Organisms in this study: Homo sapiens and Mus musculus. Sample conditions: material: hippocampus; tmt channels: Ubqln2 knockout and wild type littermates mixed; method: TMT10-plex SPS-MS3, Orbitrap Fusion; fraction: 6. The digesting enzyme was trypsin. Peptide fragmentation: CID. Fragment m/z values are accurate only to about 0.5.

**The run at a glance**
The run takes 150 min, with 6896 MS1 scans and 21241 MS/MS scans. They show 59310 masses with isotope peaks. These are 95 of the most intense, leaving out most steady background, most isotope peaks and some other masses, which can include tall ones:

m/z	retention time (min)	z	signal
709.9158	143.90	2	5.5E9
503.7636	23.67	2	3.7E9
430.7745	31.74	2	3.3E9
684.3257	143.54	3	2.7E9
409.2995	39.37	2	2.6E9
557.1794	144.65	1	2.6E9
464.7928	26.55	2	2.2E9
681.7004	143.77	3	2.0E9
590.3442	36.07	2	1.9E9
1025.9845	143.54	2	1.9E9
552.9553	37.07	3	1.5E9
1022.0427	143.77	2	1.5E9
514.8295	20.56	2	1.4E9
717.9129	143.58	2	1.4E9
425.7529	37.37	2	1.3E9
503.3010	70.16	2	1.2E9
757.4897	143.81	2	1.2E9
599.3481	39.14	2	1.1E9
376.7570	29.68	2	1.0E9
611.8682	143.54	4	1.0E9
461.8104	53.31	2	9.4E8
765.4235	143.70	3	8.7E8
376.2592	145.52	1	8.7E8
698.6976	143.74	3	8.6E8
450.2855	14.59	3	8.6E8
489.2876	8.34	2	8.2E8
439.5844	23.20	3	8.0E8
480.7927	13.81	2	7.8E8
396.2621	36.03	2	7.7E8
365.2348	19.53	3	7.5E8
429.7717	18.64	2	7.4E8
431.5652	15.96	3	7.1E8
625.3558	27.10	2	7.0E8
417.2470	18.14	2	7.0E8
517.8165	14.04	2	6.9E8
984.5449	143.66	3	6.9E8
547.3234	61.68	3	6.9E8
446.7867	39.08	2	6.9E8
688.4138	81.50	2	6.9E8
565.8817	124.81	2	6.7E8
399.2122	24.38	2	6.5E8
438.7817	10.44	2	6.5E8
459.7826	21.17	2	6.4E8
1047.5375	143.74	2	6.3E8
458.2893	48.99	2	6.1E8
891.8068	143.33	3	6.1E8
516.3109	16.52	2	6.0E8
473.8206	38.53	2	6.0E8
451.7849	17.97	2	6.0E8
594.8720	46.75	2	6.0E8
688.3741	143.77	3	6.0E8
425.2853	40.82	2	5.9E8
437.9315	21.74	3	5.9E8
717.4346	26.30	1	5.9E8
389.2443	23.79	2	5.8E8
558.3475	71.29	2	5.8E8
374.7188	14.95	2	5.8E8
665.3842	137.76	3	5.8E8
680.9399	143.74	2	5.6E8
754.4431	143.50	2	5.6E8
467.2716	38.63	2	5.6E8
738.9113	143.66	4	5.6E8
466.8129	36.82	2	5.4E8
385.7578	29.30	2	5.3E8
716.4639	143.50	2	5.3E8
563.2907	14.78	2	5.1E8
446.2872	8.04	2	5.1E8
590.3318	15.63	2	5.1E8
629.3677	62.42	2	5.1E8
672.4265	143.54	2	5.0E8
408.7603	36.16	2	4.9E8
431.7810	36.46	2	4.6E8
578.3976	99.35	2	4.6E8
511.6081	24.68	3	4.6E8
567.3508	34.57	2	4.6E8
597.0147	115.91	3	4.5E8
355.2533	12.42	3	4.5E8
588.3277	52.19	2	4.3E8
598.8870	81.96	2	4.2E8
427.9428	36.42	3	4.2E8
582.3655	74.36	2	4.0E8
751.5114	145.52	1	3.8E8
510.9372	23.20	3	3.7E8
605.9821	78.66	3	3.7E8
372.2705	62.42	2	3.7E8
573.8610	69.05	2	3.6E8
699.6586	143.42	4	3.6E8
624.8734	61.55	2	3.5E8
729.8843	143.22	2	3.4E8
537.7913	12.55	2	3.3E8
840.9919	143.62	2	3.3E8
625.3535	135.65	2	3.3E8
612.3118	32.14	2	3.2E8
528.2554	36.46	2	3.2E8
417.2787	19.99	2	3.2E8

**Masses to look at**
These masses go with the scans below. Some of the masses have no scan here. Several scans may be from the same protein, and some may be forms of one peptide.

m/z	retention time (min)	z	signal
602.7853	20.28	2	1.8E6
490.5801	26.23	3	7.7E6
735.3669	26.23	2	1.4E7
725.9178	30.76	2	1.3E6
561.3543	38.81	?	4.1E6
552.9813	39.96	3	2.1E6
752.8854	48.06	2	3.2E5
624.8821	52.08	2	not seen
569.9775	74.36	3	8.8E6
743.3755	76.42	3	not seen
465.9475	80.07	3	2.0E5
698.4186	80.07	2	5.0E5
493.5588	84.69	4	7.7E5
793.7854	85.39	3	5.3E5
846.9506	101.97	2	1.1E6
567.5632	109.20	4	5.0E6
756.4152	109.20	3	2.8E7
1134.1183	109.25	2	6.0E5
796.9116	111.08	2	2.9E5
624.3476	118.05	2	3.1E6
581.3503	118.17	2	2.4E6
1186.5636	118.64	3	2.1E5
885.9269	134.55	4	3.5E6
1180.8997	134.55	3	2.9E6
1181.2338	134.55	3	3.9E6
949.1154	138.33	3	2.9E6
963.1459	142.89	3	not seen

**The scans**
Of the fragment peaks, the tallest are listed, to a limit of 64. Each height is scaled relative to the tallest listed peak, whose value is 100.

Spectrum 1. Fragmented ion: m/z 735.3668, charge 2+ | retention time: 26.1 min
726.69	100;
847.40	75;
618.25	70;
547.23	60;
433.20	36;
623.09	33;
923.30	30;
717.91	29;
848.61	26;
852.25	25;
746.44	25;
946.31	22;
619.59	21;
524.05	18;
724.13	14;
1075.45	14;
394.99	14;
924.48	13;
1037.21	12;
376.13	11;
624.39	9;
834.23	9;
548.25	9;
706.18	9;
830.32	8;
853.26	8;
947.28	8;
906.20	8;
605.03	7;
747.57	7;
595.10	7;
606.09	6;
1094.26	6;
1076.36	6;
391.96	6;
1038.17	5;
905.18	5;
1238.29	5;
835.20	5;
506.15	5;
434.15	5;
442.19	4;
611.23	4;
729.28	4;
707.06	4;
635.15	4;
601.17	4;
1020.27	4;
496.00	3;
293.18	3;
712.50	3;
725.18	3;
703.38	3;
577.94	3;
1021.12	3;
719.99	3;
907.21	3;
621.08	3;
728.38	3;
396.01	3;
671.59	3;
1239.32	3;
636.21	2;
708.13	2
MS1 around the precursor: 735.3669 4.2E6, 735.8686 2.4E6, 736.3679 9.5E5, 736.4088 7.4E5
Peaks accounted for: 376.13 y(1)+ +K(tmt), 433.20 y(2)+ +G, 547.23 y(3)+ +N, 618.25 y(4)+ +A, 746.44 y(5)+ +Q, 847.40 y(6)+ +T, 946.31 y(7)+ +V, 1075.45 y(8)+ +E, 619.59 y(9)++ +Y, 394.99 b(3)+ +C(cam)AY, 524.05 b(4)+ +E, 623.09 b(5)+ +V, 724.13 b(6)+ +T, 852.25 b(7)+ +Q, 923.30 b(8)+ +A, 1037.21 b(9)+ +N, 1094.26 b(10)+ +G, 601.17 y(4)-NH3+, 729.28 y(5)-NH3+, 830.32 y(6)-NH3+, 506.15 b(4)-H2O+, 605.03 b(5)-H2O+, 706.18 b(6)-H2O+, 834.23 b(7)-H2O+, 905.18 b(8)-H2O+, 906.20 b(8)-NH3+, 1020.27 b(9)-NH3+, 496.00 a(4)+, 595.10 a(5)+, 726.69 precursor-H2O++, 396.01 b(3)+ iso1, 434.15 y(2)+ iso1, 548.25 y(3)+ iso1, 707.06 b(6)-H2O+ iso1, 725.18 b(6)+ iso1, 747.57 y(5)+ iso1, 853.26 b(7)+ iso1, 907.21 b(8)-NH3+ iso1, 924.48 b(8)+ iso1, 947.28 y(7)+ iso1, 1021.12 b(9)-NH3+ iso1, 1038.17 b(9)+ iso1
Matches:
1. C(cam)AYEVTQANGK(tmt) [99%]

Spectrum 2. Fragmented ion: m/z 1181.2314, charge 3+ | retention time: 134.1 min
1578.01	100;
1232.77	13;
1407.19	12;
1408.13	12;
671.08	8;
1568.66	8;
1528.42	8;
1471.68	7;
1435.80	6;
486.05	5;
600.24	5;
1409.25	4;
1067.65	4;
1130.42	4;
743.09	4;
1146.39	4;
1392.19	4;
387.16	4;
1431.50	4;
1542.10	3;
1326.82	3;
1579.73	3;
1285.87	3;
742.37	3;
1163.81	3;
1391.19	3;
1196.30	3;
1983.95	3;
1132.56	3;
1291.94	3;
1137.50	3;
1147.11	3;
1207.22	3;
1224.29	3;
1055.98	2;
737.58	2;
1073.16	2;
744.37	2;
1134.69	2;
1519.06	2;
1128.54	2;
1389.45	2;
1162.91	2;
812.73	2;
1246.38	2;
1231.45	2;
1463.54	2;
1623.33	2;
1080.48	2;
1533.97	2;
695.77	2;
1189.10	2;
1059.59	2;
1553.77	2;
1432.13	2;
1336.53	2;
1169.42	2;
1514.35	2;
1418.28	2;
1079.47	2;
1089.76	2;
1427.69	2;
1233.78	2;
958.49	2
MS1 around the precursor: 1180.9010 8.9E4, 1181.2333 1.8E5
Peaks accounted for: 387.16 y(3)+ +PDR, 486.05 y(4)+ +V, 600.24 y(5)+ +N, 671.08 y(6)+ +A, 742.37 y(7)+ +A, 958.49 y(9)+ +SE, 1059.59 y(10)+ +T, 1130.42 y(11)+ +A, 1431.50 y(14)+ +SLT, 1067.65 y(20)++, 1079.47 b(9)+, 1407.19 b(12)+ +QTV, 1291.94 b(23)++, 1435.80 b(26)++ +SEA, 1578.01 b(29)++ +ANV, 1146.39 b(20)-H2O++, 1232.77 b(22)-H2O++, 1391.19 b(25)-H2O++, 1519.06 b(28)-H2O++, 1568.66 b(29)-H2O++, 1408.13 b(12)+ iso1
Matches:
1. (tmt)-SSDASSESVQTVSQMEVQSLTATSEAANVPDR as its M+1 isotope [70%]
2. (tmt)-SSDASSESVQTVSQ(deam)MEVQSLTATSEAANVPDR [10%]
3. (tmt)-SSDASSESVQ(deam)TVSQMEVQSLTATSEAANVPDR [5%]

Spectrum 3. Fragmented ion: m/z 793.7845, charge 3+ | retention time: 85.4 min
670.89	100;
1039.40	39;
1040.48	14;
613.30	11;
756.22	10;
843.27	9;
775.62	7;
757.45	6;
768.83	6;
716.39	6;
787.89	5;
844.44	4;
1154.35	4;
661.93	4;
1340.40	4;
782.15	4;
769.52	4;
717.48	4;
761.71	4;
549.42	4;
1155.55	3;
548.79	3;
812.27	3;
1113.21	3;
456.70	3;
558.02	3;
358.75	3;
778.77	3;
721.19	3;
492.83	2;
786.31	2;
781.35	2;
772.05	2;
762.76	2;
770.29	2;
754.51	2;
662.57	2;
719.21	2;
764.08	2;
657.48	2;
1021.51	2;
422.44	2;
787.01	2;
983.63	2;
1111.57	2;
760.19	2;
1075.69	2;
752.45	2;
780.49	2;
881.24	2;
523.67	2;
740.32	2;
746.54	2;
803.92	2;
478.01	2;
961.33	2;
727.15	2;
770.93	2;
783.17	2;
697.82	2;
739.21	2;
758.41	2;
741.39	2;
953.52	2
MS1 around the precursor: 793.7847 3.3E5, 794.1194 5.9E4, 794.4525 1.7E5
Peaks accounted for: 756.22 y(7)+, 843.27 y(8)+ +S, 1039.40 y(10)+ +PV, 1154.35 y(11)+ +D, 716.39 b(2)+ +(tmt)-K(tmt)E, 358.75 b(2)++, 456.70 b(4)++ +PV, 613.30 b(7)++ +ANQ, 1340.40 b(8)+ +D, 670.89 b(8)++, 768.83 b(10)++ +PV, 812.27 b(11)++ +S, 787.89 precursor-H2O+++, 844.44 y(8)+ iso1, 1040.48 y(10)+ iso1
Matches:
1. (tmt)-K(tmt)EPVANQDPVSPSLVQGR [99%]

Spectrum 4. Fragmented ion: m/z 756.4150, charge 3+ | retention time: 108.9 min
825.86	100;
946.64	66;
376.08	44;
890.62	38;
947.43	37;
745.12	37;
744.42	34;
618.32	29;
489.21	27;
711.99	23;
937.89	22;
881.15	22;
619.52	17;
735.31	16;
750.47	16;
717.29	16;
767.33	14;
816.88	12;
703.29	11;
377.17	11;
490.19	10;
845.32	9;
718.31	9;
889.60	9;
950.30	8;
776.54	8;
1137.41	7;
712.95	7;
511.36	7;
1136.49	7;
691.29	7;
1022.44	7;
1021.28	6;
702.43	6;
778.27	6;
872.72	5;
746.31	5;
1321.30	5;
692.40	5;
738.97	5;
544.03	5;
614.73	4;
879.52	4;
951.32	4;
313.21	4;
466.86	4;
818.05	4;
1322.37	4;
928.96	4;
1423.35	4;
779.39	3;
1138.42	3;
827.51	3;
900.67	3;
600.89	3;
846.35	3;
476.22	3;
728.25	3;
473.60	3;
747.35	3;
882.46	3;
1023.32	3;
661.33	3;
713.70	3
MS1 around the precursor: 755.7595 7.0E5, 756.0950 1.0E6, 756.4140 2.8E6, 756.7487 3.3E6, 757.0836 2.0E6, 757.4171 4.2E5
Peaks accounted for: 376.08 y(1)+ +K(tmt), 489.21 y(2)+ +I, 618.32 y(3)+ +E, 717.29 y(4)+ +V, 845.32 y(5)+ +Q, 473.60 y(6)++ +T, 745.12 y(12)++, 544.03 b(3)+ +(tmt)-SQV, 691.29 b(4)+ +F, 778.27 b(5)+ +S, 879.52 b(6)+ +T, 950.30 b(7)+ +A, 1021.28 b(8)+ +A, 511.36 b(8)++, 1136.49 b(9)+ +D, 661.33 b(11)++ +GQ, 711.99 b(12)++ +T, 825.86 b(14)++ +QV, 889.60 b(15)++ +E, 703.29 b(12)-H2O++ or b(12)-NH3++, 767.33 b(13)-H2O++ or b(13)-NH3++, 816.88 b(14)-H2O++ or b(14)-NH3++, 937.89 b(16)-H2O++ or b(16)-NH3++, 946.64 b(16)++ or y(6)+, 750.47 precursor-H2O+++, 377.17 y(1)+ iso1, 490.19 y(2)+ iso1, 718.31 y(4)+ iso1, 779.39 b(5)+ iso1, 846.35 y(5)+ iso1, 951.32 b(7)+ iso1
Matches:
1. (tmt)-SQVFSTAADGQTQVEIK(tmt) [99%]

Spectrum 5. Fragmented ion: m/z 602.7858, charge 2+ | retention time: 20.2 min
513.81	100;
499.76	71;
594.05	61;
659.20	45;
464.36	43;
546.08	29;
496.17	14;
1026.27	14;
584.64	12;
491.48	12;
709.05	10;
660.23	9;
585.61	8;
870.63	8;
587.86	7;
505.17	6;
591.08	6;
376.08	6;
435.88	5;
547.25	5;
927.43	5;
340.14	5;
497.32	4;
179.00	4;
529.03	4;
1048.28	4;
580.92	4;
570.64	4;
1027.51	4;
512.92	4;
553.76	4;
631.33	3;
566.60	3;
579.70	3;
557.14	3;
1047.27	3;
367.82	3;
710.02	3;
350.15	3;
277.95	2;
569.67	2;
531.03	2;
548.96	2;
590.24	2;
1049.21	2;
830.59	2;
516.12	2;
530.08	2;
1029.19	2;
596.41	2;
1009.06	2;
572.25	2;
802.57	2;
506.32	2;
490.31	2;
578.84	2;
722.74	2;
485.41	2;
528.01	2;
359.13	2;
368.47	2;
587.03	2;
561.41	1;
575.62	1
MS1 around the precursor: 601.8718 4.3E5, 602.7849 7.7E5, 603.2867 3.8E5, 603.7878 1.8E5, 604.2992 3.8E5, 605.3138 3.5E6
Peaks accounted for: 179.00 y(1)+ +C(cam), 277.95 y(2)+ +V, 546.08 y(5)+ +PNG, 709.05 y(6)+ +Y, 496.17 b(2)+ +(tmt)-EH, 659.20 b(3)+ +Y, 927.43 b(6)+ +PNG, 464.36 b(6)++, 1026.27 b(7)+ +V, 513.81 b(7)++, 529.03 y(5)-NH3+, 631.33 a(3)+, 594.05 precursor-H2O++, 497.32 b(2)+ iso1, 530.08 y(5)-NH3+ iso1, 547.25 y(5)+ iso1, 660.23 b(3)+ iso1, 710.02 y(6)+ iso1
Matches:
1. (tmt)-EHYPNGVC(cam) [98%]

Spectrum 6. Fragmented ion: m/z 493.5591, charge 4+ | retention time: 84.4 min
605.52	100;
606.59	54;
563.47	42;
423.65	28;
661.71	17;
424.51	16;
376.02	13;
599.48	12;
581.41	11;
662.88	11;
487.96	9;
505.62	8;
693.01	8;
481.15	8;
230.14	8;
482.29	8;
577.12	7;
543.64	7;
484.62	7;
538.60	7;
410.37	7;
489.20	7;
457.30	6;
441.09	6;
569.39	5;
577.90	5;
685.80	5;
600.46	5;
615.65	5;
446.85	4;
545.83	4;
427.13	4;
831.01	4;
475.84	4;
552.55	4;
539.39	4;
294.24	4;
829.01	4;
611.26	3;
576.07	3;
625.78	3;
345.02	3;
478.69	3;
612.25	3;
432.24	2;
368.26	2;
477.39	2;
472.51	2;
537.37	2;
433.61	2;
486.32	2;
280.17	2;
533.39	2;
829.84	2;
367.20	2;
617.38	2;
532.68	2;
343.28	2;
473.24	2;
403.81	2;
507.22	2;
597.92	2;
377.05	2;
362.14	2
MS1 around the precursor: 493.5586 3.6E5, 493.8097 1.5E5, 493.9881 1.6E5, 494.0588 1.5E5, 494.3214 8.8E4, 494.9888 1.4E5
Peaks accounted for: 481.15 y(4)++, 545.83 y(5)++ +E, 693.01 y(7)++ +YM, 505.62 b(4)++, 563.47 b(5)++ +D, 376.02 b(2)++ or y(1)+
Matches:
1. (tmt)-K(tmt)YMEDLK(tmt)K(tmt) [99%]

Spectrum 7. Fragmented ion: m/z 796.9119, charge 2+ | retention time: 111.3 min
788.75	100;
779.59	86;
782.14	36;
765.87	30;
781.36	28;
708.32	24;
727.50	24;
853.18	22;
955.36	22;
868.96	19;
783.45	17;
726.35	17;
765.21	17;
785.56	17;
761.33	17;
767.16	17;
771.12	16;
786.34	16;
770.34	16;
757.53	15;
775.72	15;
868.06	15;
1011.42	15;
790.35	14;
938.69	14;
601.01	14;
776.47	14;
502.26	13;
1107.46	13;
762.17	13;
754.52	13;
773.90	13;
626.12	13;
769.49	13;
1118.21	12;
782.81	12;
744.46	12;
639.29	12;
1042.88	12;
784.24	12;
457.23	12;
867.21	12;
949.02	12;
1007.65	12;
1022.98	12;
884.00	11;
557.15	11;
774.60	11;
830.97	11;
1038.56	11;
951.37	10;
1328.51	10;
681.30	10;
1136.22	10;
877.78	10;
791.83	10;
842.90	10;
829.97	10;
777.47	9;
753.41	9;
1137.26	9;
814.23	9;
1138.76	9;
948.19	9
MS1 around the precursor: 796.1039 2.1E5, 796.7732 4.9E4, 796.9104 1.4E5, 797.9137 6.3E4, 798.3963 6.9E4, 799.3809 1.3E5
Peaks accounted for: 639.29 y(6)+, 867.21 y(8)+ +DL, 457.23 b(3)+ +(tmt)-GAV, 726.35 b(6)+ +VGI, 1011.42 b(9)+ +DLG, 708.32 b(6)-H2O+, 788.75 precursor-NH3++
Matches:
1. (tmt)-GAVVGIDLGTTNSC(cam) [30%]

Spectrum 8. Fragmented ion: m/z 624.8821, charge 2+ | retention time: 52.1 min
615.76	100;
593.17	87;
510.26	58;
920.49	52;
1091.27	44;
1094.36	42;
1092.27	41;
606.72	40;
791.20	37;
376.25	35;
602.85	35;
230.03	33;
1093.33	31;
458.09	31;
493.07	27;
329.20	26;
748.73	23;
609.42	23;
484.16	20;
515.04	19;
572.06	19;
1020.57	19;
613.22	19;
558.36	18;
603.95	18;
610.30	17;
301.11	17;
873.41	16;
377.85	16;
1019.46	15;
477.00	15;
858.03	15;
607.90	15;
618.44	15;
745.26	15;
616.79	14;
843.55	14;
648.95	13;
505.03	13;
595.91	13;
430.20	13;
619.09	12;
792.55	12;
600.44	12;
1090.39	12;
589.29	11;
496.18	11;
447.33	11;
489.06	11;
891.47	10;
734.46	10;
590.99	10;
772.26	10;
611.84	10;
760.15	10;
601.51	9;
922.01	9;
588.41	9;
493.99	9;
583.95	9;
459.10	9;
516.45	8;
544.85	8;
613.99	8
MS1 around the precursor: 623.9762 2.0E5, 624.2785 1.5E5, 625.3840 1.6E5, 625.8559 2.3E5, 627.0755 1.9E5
Peaks accounted for: 376.25 y(1)+ +K(tmt), 477.00 y(2)+ +T, 734.46 y(5)+ +GSL, 791.20 y(6)+ +G, 920.49 y(7)+ +E, 329.20 b(1)+ +(tmt)-V, 458.09 b(2)+ +E, 515.04 b(3)+ +G, 572.06 b(4)+ +G, 772.26 b(6)+ +SL, 873.41 b(7)+ +T, 301.11 a(1)+, 430.20 a(2)+, 615.76 precursor-H2O++, 459.10 b(2)+ iso1
Matches:
1. (tmt)-VEGGSLTK(tmt) [95%]

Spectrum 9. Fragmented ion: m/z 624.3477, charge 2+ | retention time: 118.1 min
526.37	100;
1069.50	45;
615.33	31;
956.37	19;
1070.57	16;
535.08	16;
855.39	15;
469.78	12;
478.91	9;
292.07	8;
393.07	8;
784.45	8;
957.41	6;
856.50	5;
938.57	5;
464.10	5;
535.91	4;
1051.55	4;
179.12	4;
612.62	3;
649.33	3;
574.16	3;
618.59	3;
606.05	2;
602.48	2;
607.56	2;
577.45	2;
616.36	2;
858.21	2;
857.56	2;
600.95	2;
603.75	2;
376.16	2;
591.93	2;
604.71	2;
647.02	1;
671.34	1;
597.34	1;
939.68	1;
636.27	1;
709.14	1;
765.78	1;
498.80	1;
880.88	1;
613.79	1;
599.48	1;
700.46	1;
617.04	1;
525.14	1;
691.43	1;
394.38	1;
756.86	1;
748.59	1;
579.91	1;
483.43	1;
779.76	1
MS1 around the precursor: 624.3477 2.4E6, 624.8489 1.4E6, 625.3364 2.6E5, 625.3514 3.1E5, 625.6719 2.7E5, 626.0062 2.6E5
Peaks accounted for: 179.12 y(1)+ +C(cam), 292.07 y(2)+ +L, 393.07 y(3)+ +T, 464.10 y(4)+ +A, 784.45 b(5)+, 855.39 b(6)+ +A, 956.37 b(7)+ +T, 1069.50 b(8)+ +L, 938.57 b(7)-H2O+, 1051.55 b(8)-H2O+, 615.33 precursor-H2O++, 856.50 b(6)+ iso1, 939.68 b(7)-H2O+ iso1, 957.41 b(7)+ iso1, 1070.57 b(8)+ iso1
Matches:
1. (tmt)-LAEQIATLC(cam) [99%]

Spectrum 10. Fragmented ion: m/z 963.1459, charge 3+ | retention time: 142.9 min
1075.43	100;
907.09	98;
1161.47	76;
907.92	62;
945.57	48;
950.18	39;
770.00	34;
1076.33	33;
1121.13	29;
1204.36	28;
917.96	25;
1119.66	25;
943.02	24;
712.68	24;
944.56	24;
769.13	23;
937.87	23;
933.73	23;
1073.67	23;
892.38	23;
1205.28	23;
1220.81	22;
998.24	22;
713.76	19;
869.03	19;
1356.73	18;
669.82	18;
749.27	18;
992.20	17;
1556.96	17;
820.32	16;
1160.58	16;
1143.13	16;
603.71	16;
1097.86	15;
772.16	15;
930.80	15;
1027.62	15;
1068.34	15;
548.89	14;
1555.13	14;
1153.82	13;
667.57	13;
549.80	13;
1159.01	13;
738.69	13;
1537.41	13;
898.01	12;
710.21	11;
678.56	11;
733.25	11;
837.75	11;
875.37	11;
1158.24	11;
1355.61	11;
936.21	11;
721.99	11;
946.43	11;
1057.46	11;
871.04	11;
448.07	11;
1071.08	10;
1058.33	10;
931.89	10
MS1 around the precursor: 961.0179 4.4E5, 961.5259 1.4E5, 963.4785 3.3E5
Peaks accounted for: 448.07 y(4)+, 749.27 y(7)+ +TVT, 820.32 y(8)+ +A, 1075.43 y(11)+ +PSA, 1068.34 b(7)+, 1355.61 b(10)+ +SSL, 907.09 b(14)++, 1220.81 b(21)++, 1057.46 y(11)-H2O+, 898.01 b(14)-H2O++, 1161.47 b(20)-H2O++, 1076.33 y(11)+ iso1
Matches:
1. (tmt)-SQM(ox)EFSISSLSIQEPSAATVTSDAR [90%]

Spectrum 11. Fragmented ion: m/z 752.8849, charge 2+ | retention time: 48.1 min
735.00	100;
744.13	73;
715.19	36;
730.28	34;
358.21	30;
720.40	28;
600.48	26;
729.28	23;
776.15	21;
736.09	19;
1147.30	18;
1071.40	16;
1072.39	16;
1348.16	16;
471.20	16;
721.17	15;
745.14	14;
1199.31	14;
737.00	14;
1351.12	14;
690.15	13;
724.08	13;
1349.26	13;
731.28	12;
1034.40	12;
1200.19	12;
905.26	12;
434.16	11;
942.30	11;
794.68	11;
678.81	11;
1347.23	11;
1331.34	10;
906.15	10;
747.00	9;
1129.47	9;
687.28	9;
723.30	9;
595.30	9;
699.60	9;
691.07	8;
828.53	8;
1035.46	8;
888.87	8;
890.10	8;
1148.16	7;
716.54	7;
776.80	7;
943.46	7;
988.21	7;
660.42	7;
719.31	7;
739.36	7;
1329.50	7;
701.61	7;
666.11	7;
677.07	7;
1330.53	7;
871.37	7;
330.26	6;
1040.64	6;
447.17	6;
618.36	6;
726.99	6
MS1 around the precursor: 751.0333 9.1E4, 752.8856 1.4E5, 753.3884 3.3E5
Peaks accounted for: 434.16 y(3)+ +QMR, 677.07 y(5)+ +NE, 776.15 y(6)+ +V, 905.26 y(7)+ +E, 1034.40 y(8)+ +E, 1147.30 y(9)+ +I, 358.21 b(1)+ +(tmt)-Q, 471.20 b(2)+ +I, 600.48 b(3)+ +E, 729.28 b(4)+ +E, 828.53 b(5)+ +V, 942.30 b(6)+ +N, 1071.40 b(7)+ +E, 1199.31 b(8)+ +Q, 1129.47 y(9)-H2O+, 744.13 precursor-H2O++, 943.46 b(6)+ iso1, 1035.46 y(8)+ iso1, 1148.16 y(9)+ iso1, 1200.19 b(8)+ iso1
Matches:
1. (tmt)-QIEEVNEQMR [99%]

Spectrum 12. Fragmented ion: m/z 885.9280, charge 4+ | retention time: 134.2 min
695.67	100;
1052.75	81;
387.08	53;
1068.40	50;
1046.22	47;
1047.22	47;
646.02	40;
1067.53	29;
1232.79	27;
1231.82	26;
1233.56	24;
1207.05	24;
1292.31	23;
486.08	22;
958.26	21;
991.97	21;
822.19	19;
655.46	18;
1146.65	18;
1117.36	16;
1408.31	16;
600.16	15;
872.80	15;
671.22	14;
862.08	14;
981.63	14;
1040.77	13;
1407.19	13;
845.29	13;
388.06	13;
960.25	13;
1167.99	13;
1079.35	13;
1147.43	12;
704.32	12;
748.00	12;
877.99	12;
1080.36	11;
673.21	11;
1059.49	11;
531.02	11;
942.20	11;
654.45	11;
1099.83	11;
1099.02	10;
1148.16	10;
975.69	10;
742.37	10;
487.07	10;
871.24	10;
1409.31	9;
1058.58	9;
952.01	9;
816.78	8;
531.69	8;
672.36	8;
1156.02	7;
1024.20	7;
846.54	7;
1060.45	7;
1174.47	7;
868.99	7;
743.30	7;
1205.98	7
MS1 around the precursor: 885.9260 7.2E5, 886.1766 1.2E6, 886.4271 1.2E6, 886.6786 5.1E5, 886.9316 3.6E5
Peaks accounted for: 387.08 y(3)+ +PDR, 486.08 y(4)+ +V, 600.16 y(5)+ +N, 671.22 y(6)+ +A, 742.37 y(7)+ +A, 871.24 y(8)+ +E, 958.26 y(9)+ +S, 1059.49 y(10)+ +T, 960.25 y(18)++, 1024.20 y(19)++ +Q, 1067.53 y(20)++ +S, 1117.36 y(21)++ +V, 1167.99 y(22)++ +T, 1231.82 y(23)++ +Q, 1079.35 b(9)+, 942.20 b(16)++, 1099.02 b(19)++ +VQS, 1156.02 b(20)++ +L, 1205.98 b(21)++ +T, 1292.31 b(23)++ +AT, 1046.22 b(18)-H2O++, 1146.65 b(20)-H2O++, 388.06 y(3)+ iso1, 487.07 y(4)+ iso1, 672.36 y(6)+ iso1, 1060.45 y(10)+ iso1
Matches:
1. (tmt)-SSDASSESVQTVSQMEVQSLTATSEAANVPDR [99%]

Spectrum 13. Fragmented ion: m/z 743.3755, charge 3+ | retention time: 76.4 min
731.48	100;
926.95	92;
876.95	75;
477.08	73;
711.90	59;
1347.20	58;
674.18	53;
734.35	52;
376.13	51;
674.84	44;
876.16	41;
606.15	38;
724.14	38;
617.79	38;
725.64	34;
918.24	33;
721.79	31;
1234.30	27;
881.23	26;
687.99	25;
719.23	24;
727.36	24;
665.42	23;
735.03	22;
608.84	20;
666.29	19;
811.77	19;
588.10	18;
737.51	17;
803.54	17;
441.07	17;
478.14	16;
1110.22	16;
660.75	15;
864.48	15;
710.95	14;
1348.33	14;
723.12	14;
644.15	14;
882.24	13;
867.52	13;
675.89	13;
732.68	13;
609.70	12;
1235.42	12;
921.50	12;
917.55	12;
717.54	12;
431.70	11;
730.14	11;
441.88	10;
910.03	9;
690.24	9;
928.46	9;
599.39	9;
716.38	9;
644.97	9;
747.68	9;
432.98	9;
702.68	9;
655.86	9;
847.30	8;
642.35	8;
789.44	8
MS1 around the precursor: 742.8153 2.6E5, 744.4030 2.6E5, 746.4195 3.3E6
Peaks accounted for: 376.13 y(1)+ +K(tmt), 477.08 y(2)+ +T, 606.15 y(3)+ +E, 734.35 y(4)+ +Q, 881.23 y(5)+ +F, 441.07 y(5)++, 655.86 y(9)++, 687.99 b(4)+, 918.24 b(6)+ +TE, 1234.30 b(9)+ +NSD, 617.79 b(9)++, 674.18 b(10)++ +I, 747.68 b(11)++ +F, 811.77 b(12)++ +Q, 876.16 b(13)++ +E, 926.95 b(14)++ +T, 588.10 y(3)-H2O+, 478.14 y(2)+ iso1, 882.24 y(5)+ iso1, 1235.42 b(9)+ iso1
Matches:
1. (tmt)-QDSQTENSDIFQETK(tmt) [99%]

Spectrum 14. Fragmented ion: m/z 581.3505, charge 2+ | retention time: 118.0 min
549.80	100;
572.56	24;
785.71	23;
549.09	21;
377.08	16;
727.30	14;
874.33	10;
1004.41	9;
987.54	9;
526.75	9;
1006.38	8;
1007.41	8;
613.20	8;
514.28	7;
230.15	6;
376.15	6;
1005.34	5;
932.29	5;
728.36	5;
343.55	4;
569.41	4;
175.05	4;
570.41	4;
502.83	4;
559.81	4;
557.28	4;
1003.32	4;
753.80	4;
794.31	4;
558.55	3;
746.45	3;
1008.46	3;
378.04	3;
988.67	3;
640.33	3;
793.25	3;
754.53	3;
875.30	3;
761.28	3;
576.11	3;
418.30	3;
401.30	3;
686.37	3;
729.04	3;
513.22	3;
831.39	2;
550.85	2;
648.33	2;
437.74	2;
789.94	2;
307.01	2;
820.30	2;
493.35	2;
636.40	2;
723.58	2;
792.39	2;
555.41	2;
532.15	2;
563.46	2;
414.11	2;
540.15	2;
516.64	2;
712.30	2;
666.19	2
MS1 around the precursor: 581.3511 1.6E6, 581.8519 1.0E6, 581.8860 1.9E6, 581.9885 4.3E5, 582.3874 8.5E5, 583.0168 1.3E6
Peaks accounted for: 175.05 y(1)+ +R, 549.09 y(4)+ +NFL, 648.33 y(5)+ +V, 761.28 y(6)+ +L, 401.30 b(2)+ +(tmt)-GN, 514.28 b(3)+ +L, 613.20 b(4)+ +V, 727.30 b(5)+ +N, 874.33 b(6)+ +F, 987.54 b(7)+ +L, 572.56 precursor-H2O++, 728.36 b(5)+ iso1, 988.67 b(7)+ iso1
Matches:
1. (tmt)-GNLVNFLR [99%]

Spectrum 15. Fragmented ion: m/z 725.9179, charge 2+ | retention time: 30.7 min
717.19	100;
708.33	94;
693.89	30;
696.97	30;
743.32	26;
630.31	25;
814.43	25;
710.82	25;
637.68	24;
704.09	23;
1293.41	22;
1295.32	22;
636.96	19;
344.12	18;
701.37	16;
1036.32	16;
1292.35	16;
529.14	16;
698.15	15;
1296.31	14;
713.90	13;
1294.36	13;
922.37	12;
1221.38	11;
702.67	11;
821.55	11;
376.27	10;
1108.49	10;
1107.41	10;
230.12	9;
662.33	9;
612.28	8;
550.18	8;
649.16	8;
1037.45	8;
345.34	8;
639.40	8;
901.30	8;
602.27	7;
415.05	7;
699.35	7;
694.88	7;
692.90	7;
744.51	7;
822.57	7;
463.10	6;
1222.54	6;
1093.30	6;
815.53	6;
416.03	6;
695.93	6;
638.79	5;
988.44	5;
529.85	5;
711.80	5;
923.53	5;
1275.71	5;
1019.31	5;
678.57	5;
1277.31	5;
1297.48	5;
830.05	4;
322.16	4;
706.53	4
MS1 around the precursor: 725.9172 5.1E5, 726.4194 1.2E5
Peaks accounted for: 376.27 y(1)+ +K(tmt), 463.10 y(2)+ +S, 550.18 y(3)+ +S, 708.33 y(5)+ +AS, 821.55 y(6)+ +I, 922.37 y(7)+ +T, 1036.32 y(8)+ +N, 1107.41 y(9)+ +A, 344.12 b(1)+ +(tmt)-N, 415.05 b(2)+ +A, 529.14 b(3)+ +N, 630.31 b(4)+ +T, 743.32 b(5)+ +I, 814.43 b(6)+ +A, 901.30 b(7)+ +S, 988.44 b(8)+ +S, 1019.31 y(8)-NH3+, 612.28 b(4)-H2O+, 602.27 a(4)+, 717.19 precursor-H2O++, 744.51 b(5)+ iso1, 815.53 b(6)+ iso1, 822.57 y(6)+ iso1, 923.53 y(7)+ iso1, 1037.45 y(8)+ iso1
Matches:
1. (tmt)-NANTIASSSK(tmt) [99%]

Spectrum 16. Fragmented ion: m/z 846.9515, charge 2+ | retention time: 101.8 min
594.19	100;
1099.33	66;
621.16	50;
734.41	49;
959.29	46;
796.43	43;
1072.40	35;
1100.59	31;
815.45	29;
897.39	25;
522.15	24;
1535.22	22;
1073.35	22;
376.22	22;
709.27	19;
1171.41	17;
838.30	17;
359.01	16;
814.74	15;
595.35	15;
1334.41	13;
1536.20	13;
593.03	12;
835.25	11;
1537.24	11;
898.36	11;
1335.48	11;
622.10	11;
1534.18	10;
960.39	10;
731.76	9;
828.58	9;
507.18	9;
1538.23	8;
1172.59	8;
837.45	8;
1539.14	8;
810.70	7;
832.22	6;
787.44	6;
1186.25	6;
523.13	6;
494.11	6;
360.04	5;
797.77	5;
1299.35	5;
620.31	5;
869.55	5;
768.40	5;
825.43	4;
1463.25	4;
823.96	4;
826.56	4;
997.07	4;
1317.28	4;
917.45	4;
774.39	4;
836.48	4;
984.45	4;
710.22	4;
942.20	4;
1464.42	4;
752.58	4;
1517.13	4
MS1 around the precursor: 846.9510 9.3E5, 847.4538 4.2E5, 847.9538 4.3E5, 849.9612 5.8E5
Peaks accounted for: 376.22 y(1)+ +K(tmt), 507.18 y(2)+ +M, 594.19 y(3)+ +S, 709.27 y(4)+ +D, 796.43 y(5)+ +S, 959.29 y(6)+ +Y, 1072.40 y(7)+ +L, 1171.41 y(8)+ +V, 1334.41 y(9)+ +Y, 359.01 b(1)+ +(tmt)-E, 522.15 b(2)+ +Y, 621.16 b(3)+ +V, 734.41 b(4)+ +L, 897.39 b(5)+ +Y, 984.45 b(6)+ +S, 1099.33 b(7)+ +D, 942.20 y(6)-NH3+, 1299.35 b(9)-H2O+, 494.11 a(2)+, 360.04 b(1)+ iso1, 523.13 b(2)+ iso1, 595.35 y(3)+ iso1, 622.10 b(3)+ iso1, 710.22 y(4)+ iso1, 898.36 b(5)+ iso1, 960.39 y(6)+ iso1, 1073.35 y(7)+ iso1, 1172.59 y(8)+ iso1, 1335.48 y(9)+ iso1
Matches:
1. (tmt)-EYVLYSDSMK(tmt) [99%]

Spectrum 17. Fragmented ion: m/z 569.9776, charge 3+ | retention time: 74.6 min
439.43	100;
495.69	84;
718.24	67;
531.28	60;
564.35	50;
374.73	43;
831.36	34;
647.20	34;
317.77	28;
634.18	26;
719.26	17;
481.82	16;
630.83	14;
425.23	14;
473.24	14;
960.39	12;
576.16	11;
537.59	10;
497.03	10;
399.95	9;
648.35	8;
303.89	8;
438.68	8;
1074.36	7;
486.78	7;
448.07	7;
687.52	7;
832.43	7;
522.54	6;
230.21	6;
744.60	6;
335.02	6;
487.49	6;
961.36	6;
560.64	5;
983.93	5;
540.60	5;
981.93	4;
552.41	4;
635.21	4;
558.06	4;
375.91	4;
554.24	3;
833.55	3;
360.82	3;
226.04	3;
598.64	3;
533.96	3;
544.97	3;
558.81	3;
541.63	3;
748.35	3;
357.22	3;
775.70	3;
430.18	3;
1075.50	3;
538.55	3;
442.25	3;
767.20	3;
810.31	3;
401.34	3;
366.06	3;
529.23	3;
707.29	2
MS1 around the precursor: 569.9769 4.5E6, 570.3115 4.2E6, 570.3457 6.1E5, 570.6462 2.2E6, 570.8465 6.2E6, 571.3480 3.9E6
Peaks accounted for: 439.43 y(6)++, 531.28 y(8)++ +PS, 647.20 b(4)+, 831.36 b(6)+ +PS, 473.24 b(7)++ +L, 537.59 b(8)++ +E, 564.35 precursor-H2O+++, 648.35 b(4)+ iso1, 832.43 b(6)+ iso1
Matches:
1. (tmt)-DSQSPSLETTGK(tmt) [80%]

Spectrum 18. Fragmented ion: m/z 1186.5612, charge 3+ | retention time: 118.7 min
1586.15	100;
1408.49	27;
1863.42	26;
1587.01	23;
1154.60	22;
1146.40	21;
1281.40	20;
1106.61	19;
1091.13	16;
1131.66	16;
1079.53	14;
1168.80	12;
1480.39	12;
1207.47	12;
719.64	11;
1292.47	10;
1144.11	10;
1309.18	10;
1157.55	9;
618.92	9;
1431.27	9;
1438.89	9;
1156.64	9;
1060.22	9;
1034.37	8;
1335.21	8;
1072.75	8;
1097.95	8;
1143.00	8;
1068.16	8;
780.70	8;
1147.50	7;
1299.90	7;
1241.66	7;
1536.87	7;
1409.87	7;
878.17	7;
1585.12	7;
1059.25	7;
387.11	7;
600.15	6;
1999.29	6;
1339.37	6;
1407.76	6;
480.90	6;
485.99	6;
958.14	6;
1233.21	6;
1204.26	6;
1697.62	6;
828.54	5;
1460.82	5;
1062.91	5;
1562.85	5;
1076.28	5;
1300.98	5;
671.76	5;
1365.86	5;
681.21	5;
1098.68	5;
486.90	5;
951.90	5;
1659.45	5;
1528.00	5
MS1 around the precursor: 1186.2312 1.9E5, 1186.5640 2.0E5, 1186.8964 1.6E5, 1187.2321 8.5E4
Peaks accounted for: 387.11 y(3)+ +PDR, 1060.22 y(10)+, 1131.66 y(11)+ +A, 1076.28 y(20)++, 1079.53 b(9)+, 1207.47 b(10)+ +Q, 1407.76 b(12)+ +TV, 1408.49 b(25)++, 1536.87 b(28)++ +AAN(deam), 1586.15 b(29)++ +V, 1097.95 b(19)-H2O++, 1154.60 b(20)-H2O++
Matches:
1. (tmt)-SSDASSESVQTVSQM(ox)EVQSLTATSEAAN(deam)VPDR [35%]
2. (tmt)-SSDASSESVQTVSQM(ox)EVQ(deam)SLTATSEAANVPDR [25%]
3. (tmt)-SSDASSESVQTVSQ(deam)M(ox)EVQSLTATSEAANVPDR [20%]
4. (tmt)-SSDASSESVQTVSQM(ox)EVQSLTATSEAANVPDR as its M+1 isotope [5%]

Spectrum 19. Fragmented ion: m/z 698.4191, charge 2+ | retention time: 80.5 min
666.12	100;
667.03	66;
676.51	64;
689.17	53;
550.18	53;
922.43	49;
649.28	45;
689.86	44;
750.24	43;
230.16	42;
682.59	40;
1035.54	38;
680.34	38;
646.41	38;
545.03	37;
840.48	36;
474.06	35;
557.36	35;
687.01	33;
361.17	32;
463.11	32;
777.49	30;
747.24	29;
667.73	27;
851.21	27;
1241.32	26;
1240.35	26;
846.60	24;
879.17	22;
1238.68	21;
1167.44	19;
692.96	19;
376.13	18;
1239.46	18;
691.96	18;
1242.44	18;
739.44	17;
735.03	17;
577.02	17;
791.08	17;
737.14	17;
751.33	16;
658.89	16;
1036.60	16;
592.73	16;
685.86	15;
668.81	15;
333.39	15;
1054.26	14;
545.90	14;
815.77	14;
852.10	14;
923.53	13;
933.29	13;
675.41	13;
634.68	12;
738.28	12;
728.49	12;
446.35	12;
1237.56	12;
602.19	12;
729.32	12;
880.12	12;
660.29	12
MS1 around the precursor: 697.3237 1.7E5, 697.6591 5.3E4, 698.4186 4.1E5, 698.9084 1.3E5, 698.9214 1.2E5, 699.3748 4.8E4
Peaks accounted for: 376.13 y(1)+ +K(tmt), 463.11 y(2)+ +S, 550.18 y(3)+ +S, 649.28 y(4)+ +V, 750.24 y(5)+ +T, 851.21 y(6)+ +T, 922.43 y(7)+ +A, 1035.54 y(8)+ +L, 361.17 b(1)+ +(tmt)-M, 474.06 b(2)+ +L, 545.03 b(3)+ +A, 646.41 b(4)+ +T, 747.24 b(5)+ +T, 933.29 b(7)+ +VS, 689.17 precursor-H2O++, 545.90 b(3)+ iso1, 751.33 y(5)+ iso1, 852.10 y(6)+ iso1, 923.53 y(7)+ iso1, 1036.60 y(8)+ iso1
Matches:
1. (tmt)-MLATTVSSK(tmt) [99%]

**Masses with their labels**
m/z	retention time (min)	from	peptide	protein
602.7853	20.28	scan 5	(tmt)-EHYPNGVC(cam)	Capza2
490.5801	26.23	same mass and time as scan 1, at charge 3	C(cam)AYEVTQANGK(tmt)	Stxbp1
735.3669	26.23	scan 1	C(cam)AYEVTQANGK(tmt)	Stxbp1
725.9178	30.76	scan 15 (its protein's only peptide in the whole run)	(tmt)-NANTIASSSK(tmt)	Plxnc1 (rests on one peptide)
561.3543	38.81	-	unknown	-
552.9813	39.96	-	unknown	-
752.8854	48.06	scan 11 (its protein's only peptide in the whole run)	(tmt)-QIEEVNEQMR	Dnajc2 (rests on one peptide)
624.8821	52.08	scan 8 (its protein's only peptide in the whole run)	(tmt)-VEGGSLTK(tmt)	Ppm1a (rests on one peptide)
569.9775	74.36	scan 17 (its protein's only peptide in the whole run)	(tmt)-DSQSPSLETTGK(tmt) (uncertain)	Ccdc158, if the peptide is right (rests on one peptide)
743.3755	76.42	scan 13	(tmt)-QDSQTENSDIFQETK(tmt)	Trip11
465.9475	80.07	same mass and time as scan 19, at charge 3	(tmt)-MLATTVSSK(tmt)	Pgm2l1
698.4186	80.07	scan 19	(tmt)-MLATTVSSK(tmt)	Pgm2l1
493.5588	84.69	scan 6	(tmt)-K(tmt)YMEDLK(tmt)K(tmt)	Pgm2l1
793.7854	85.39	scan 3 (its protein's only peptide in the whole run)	(tmt)-K(tmt)EPVANQDPVSPSLVQGR	Chrm2 (rests on one peptide)
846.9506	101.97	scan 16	(tmt)-EYVLYSDSMK(tmt)	Snx30
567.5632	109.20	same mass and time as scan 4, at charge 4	(tmt)-SQVFSTAADGQTQVEIK(tmt)	Hspa9
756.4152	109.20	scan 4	(tmt)-SQVFSTAADGQTQVEIK(tmt)	Hspa9
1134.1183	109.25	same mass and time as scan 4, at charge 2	(tmt)-SQVFSTAADGQTQVEIK(tmt)	Hspa9
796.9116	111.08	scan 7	(tmt)-GAVVGIDLGTTNSC(cam) (only a guess)	Hspa9, if the peptide is right
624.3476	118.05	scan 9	(tmt)-LAEQIATLC(cam)	Stxbp1
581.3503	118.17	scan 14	(tmt)-GNLVNFLR	Matk
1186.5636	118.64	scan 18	(tmt)-SSDASSESVQTVSQM(ox)EVQSLTATSEAAN(deam)VPDR (uncertain)	Oxr1
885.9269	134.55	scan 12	(tmt)-SSDASSESVQTVSQMEVQSLTATSEAANVPDR	Oxr1
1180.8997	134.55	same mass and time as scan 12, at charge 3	(tmt)-SSDASSESVQTVSQMEVQSLTATSEAANVPDR	Oxr1
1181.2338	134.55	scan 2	(tmt)-SSDASSESVQTVSQMEVQSLTATSEAANVPDR as its M+1 isotope (uncertain)	Oxr1
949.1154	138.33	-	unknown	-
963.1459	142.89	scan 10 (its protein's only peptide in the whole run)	(tmt)-SQM(ox)EFSISSLSIQEPSAATVTSDAR	Uncharacterized protein C1orf198 homolog (Q8C3W1) (rests on one peptide)

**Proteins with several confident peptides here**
- Scans 1 and 9: 2 peptides of Syntaxin-binding protein 1 (Stxbp1, O08599). These scans cover residues 172-180 and 552-562 of its 594 residues.
- Scans 6 and 19: 2 peptides of Glucose 1,6-bisphosphate synthase (Pgm2l1, Q8CAA7). These scans cover residues 238-245 and 383-391 of its 621 residues.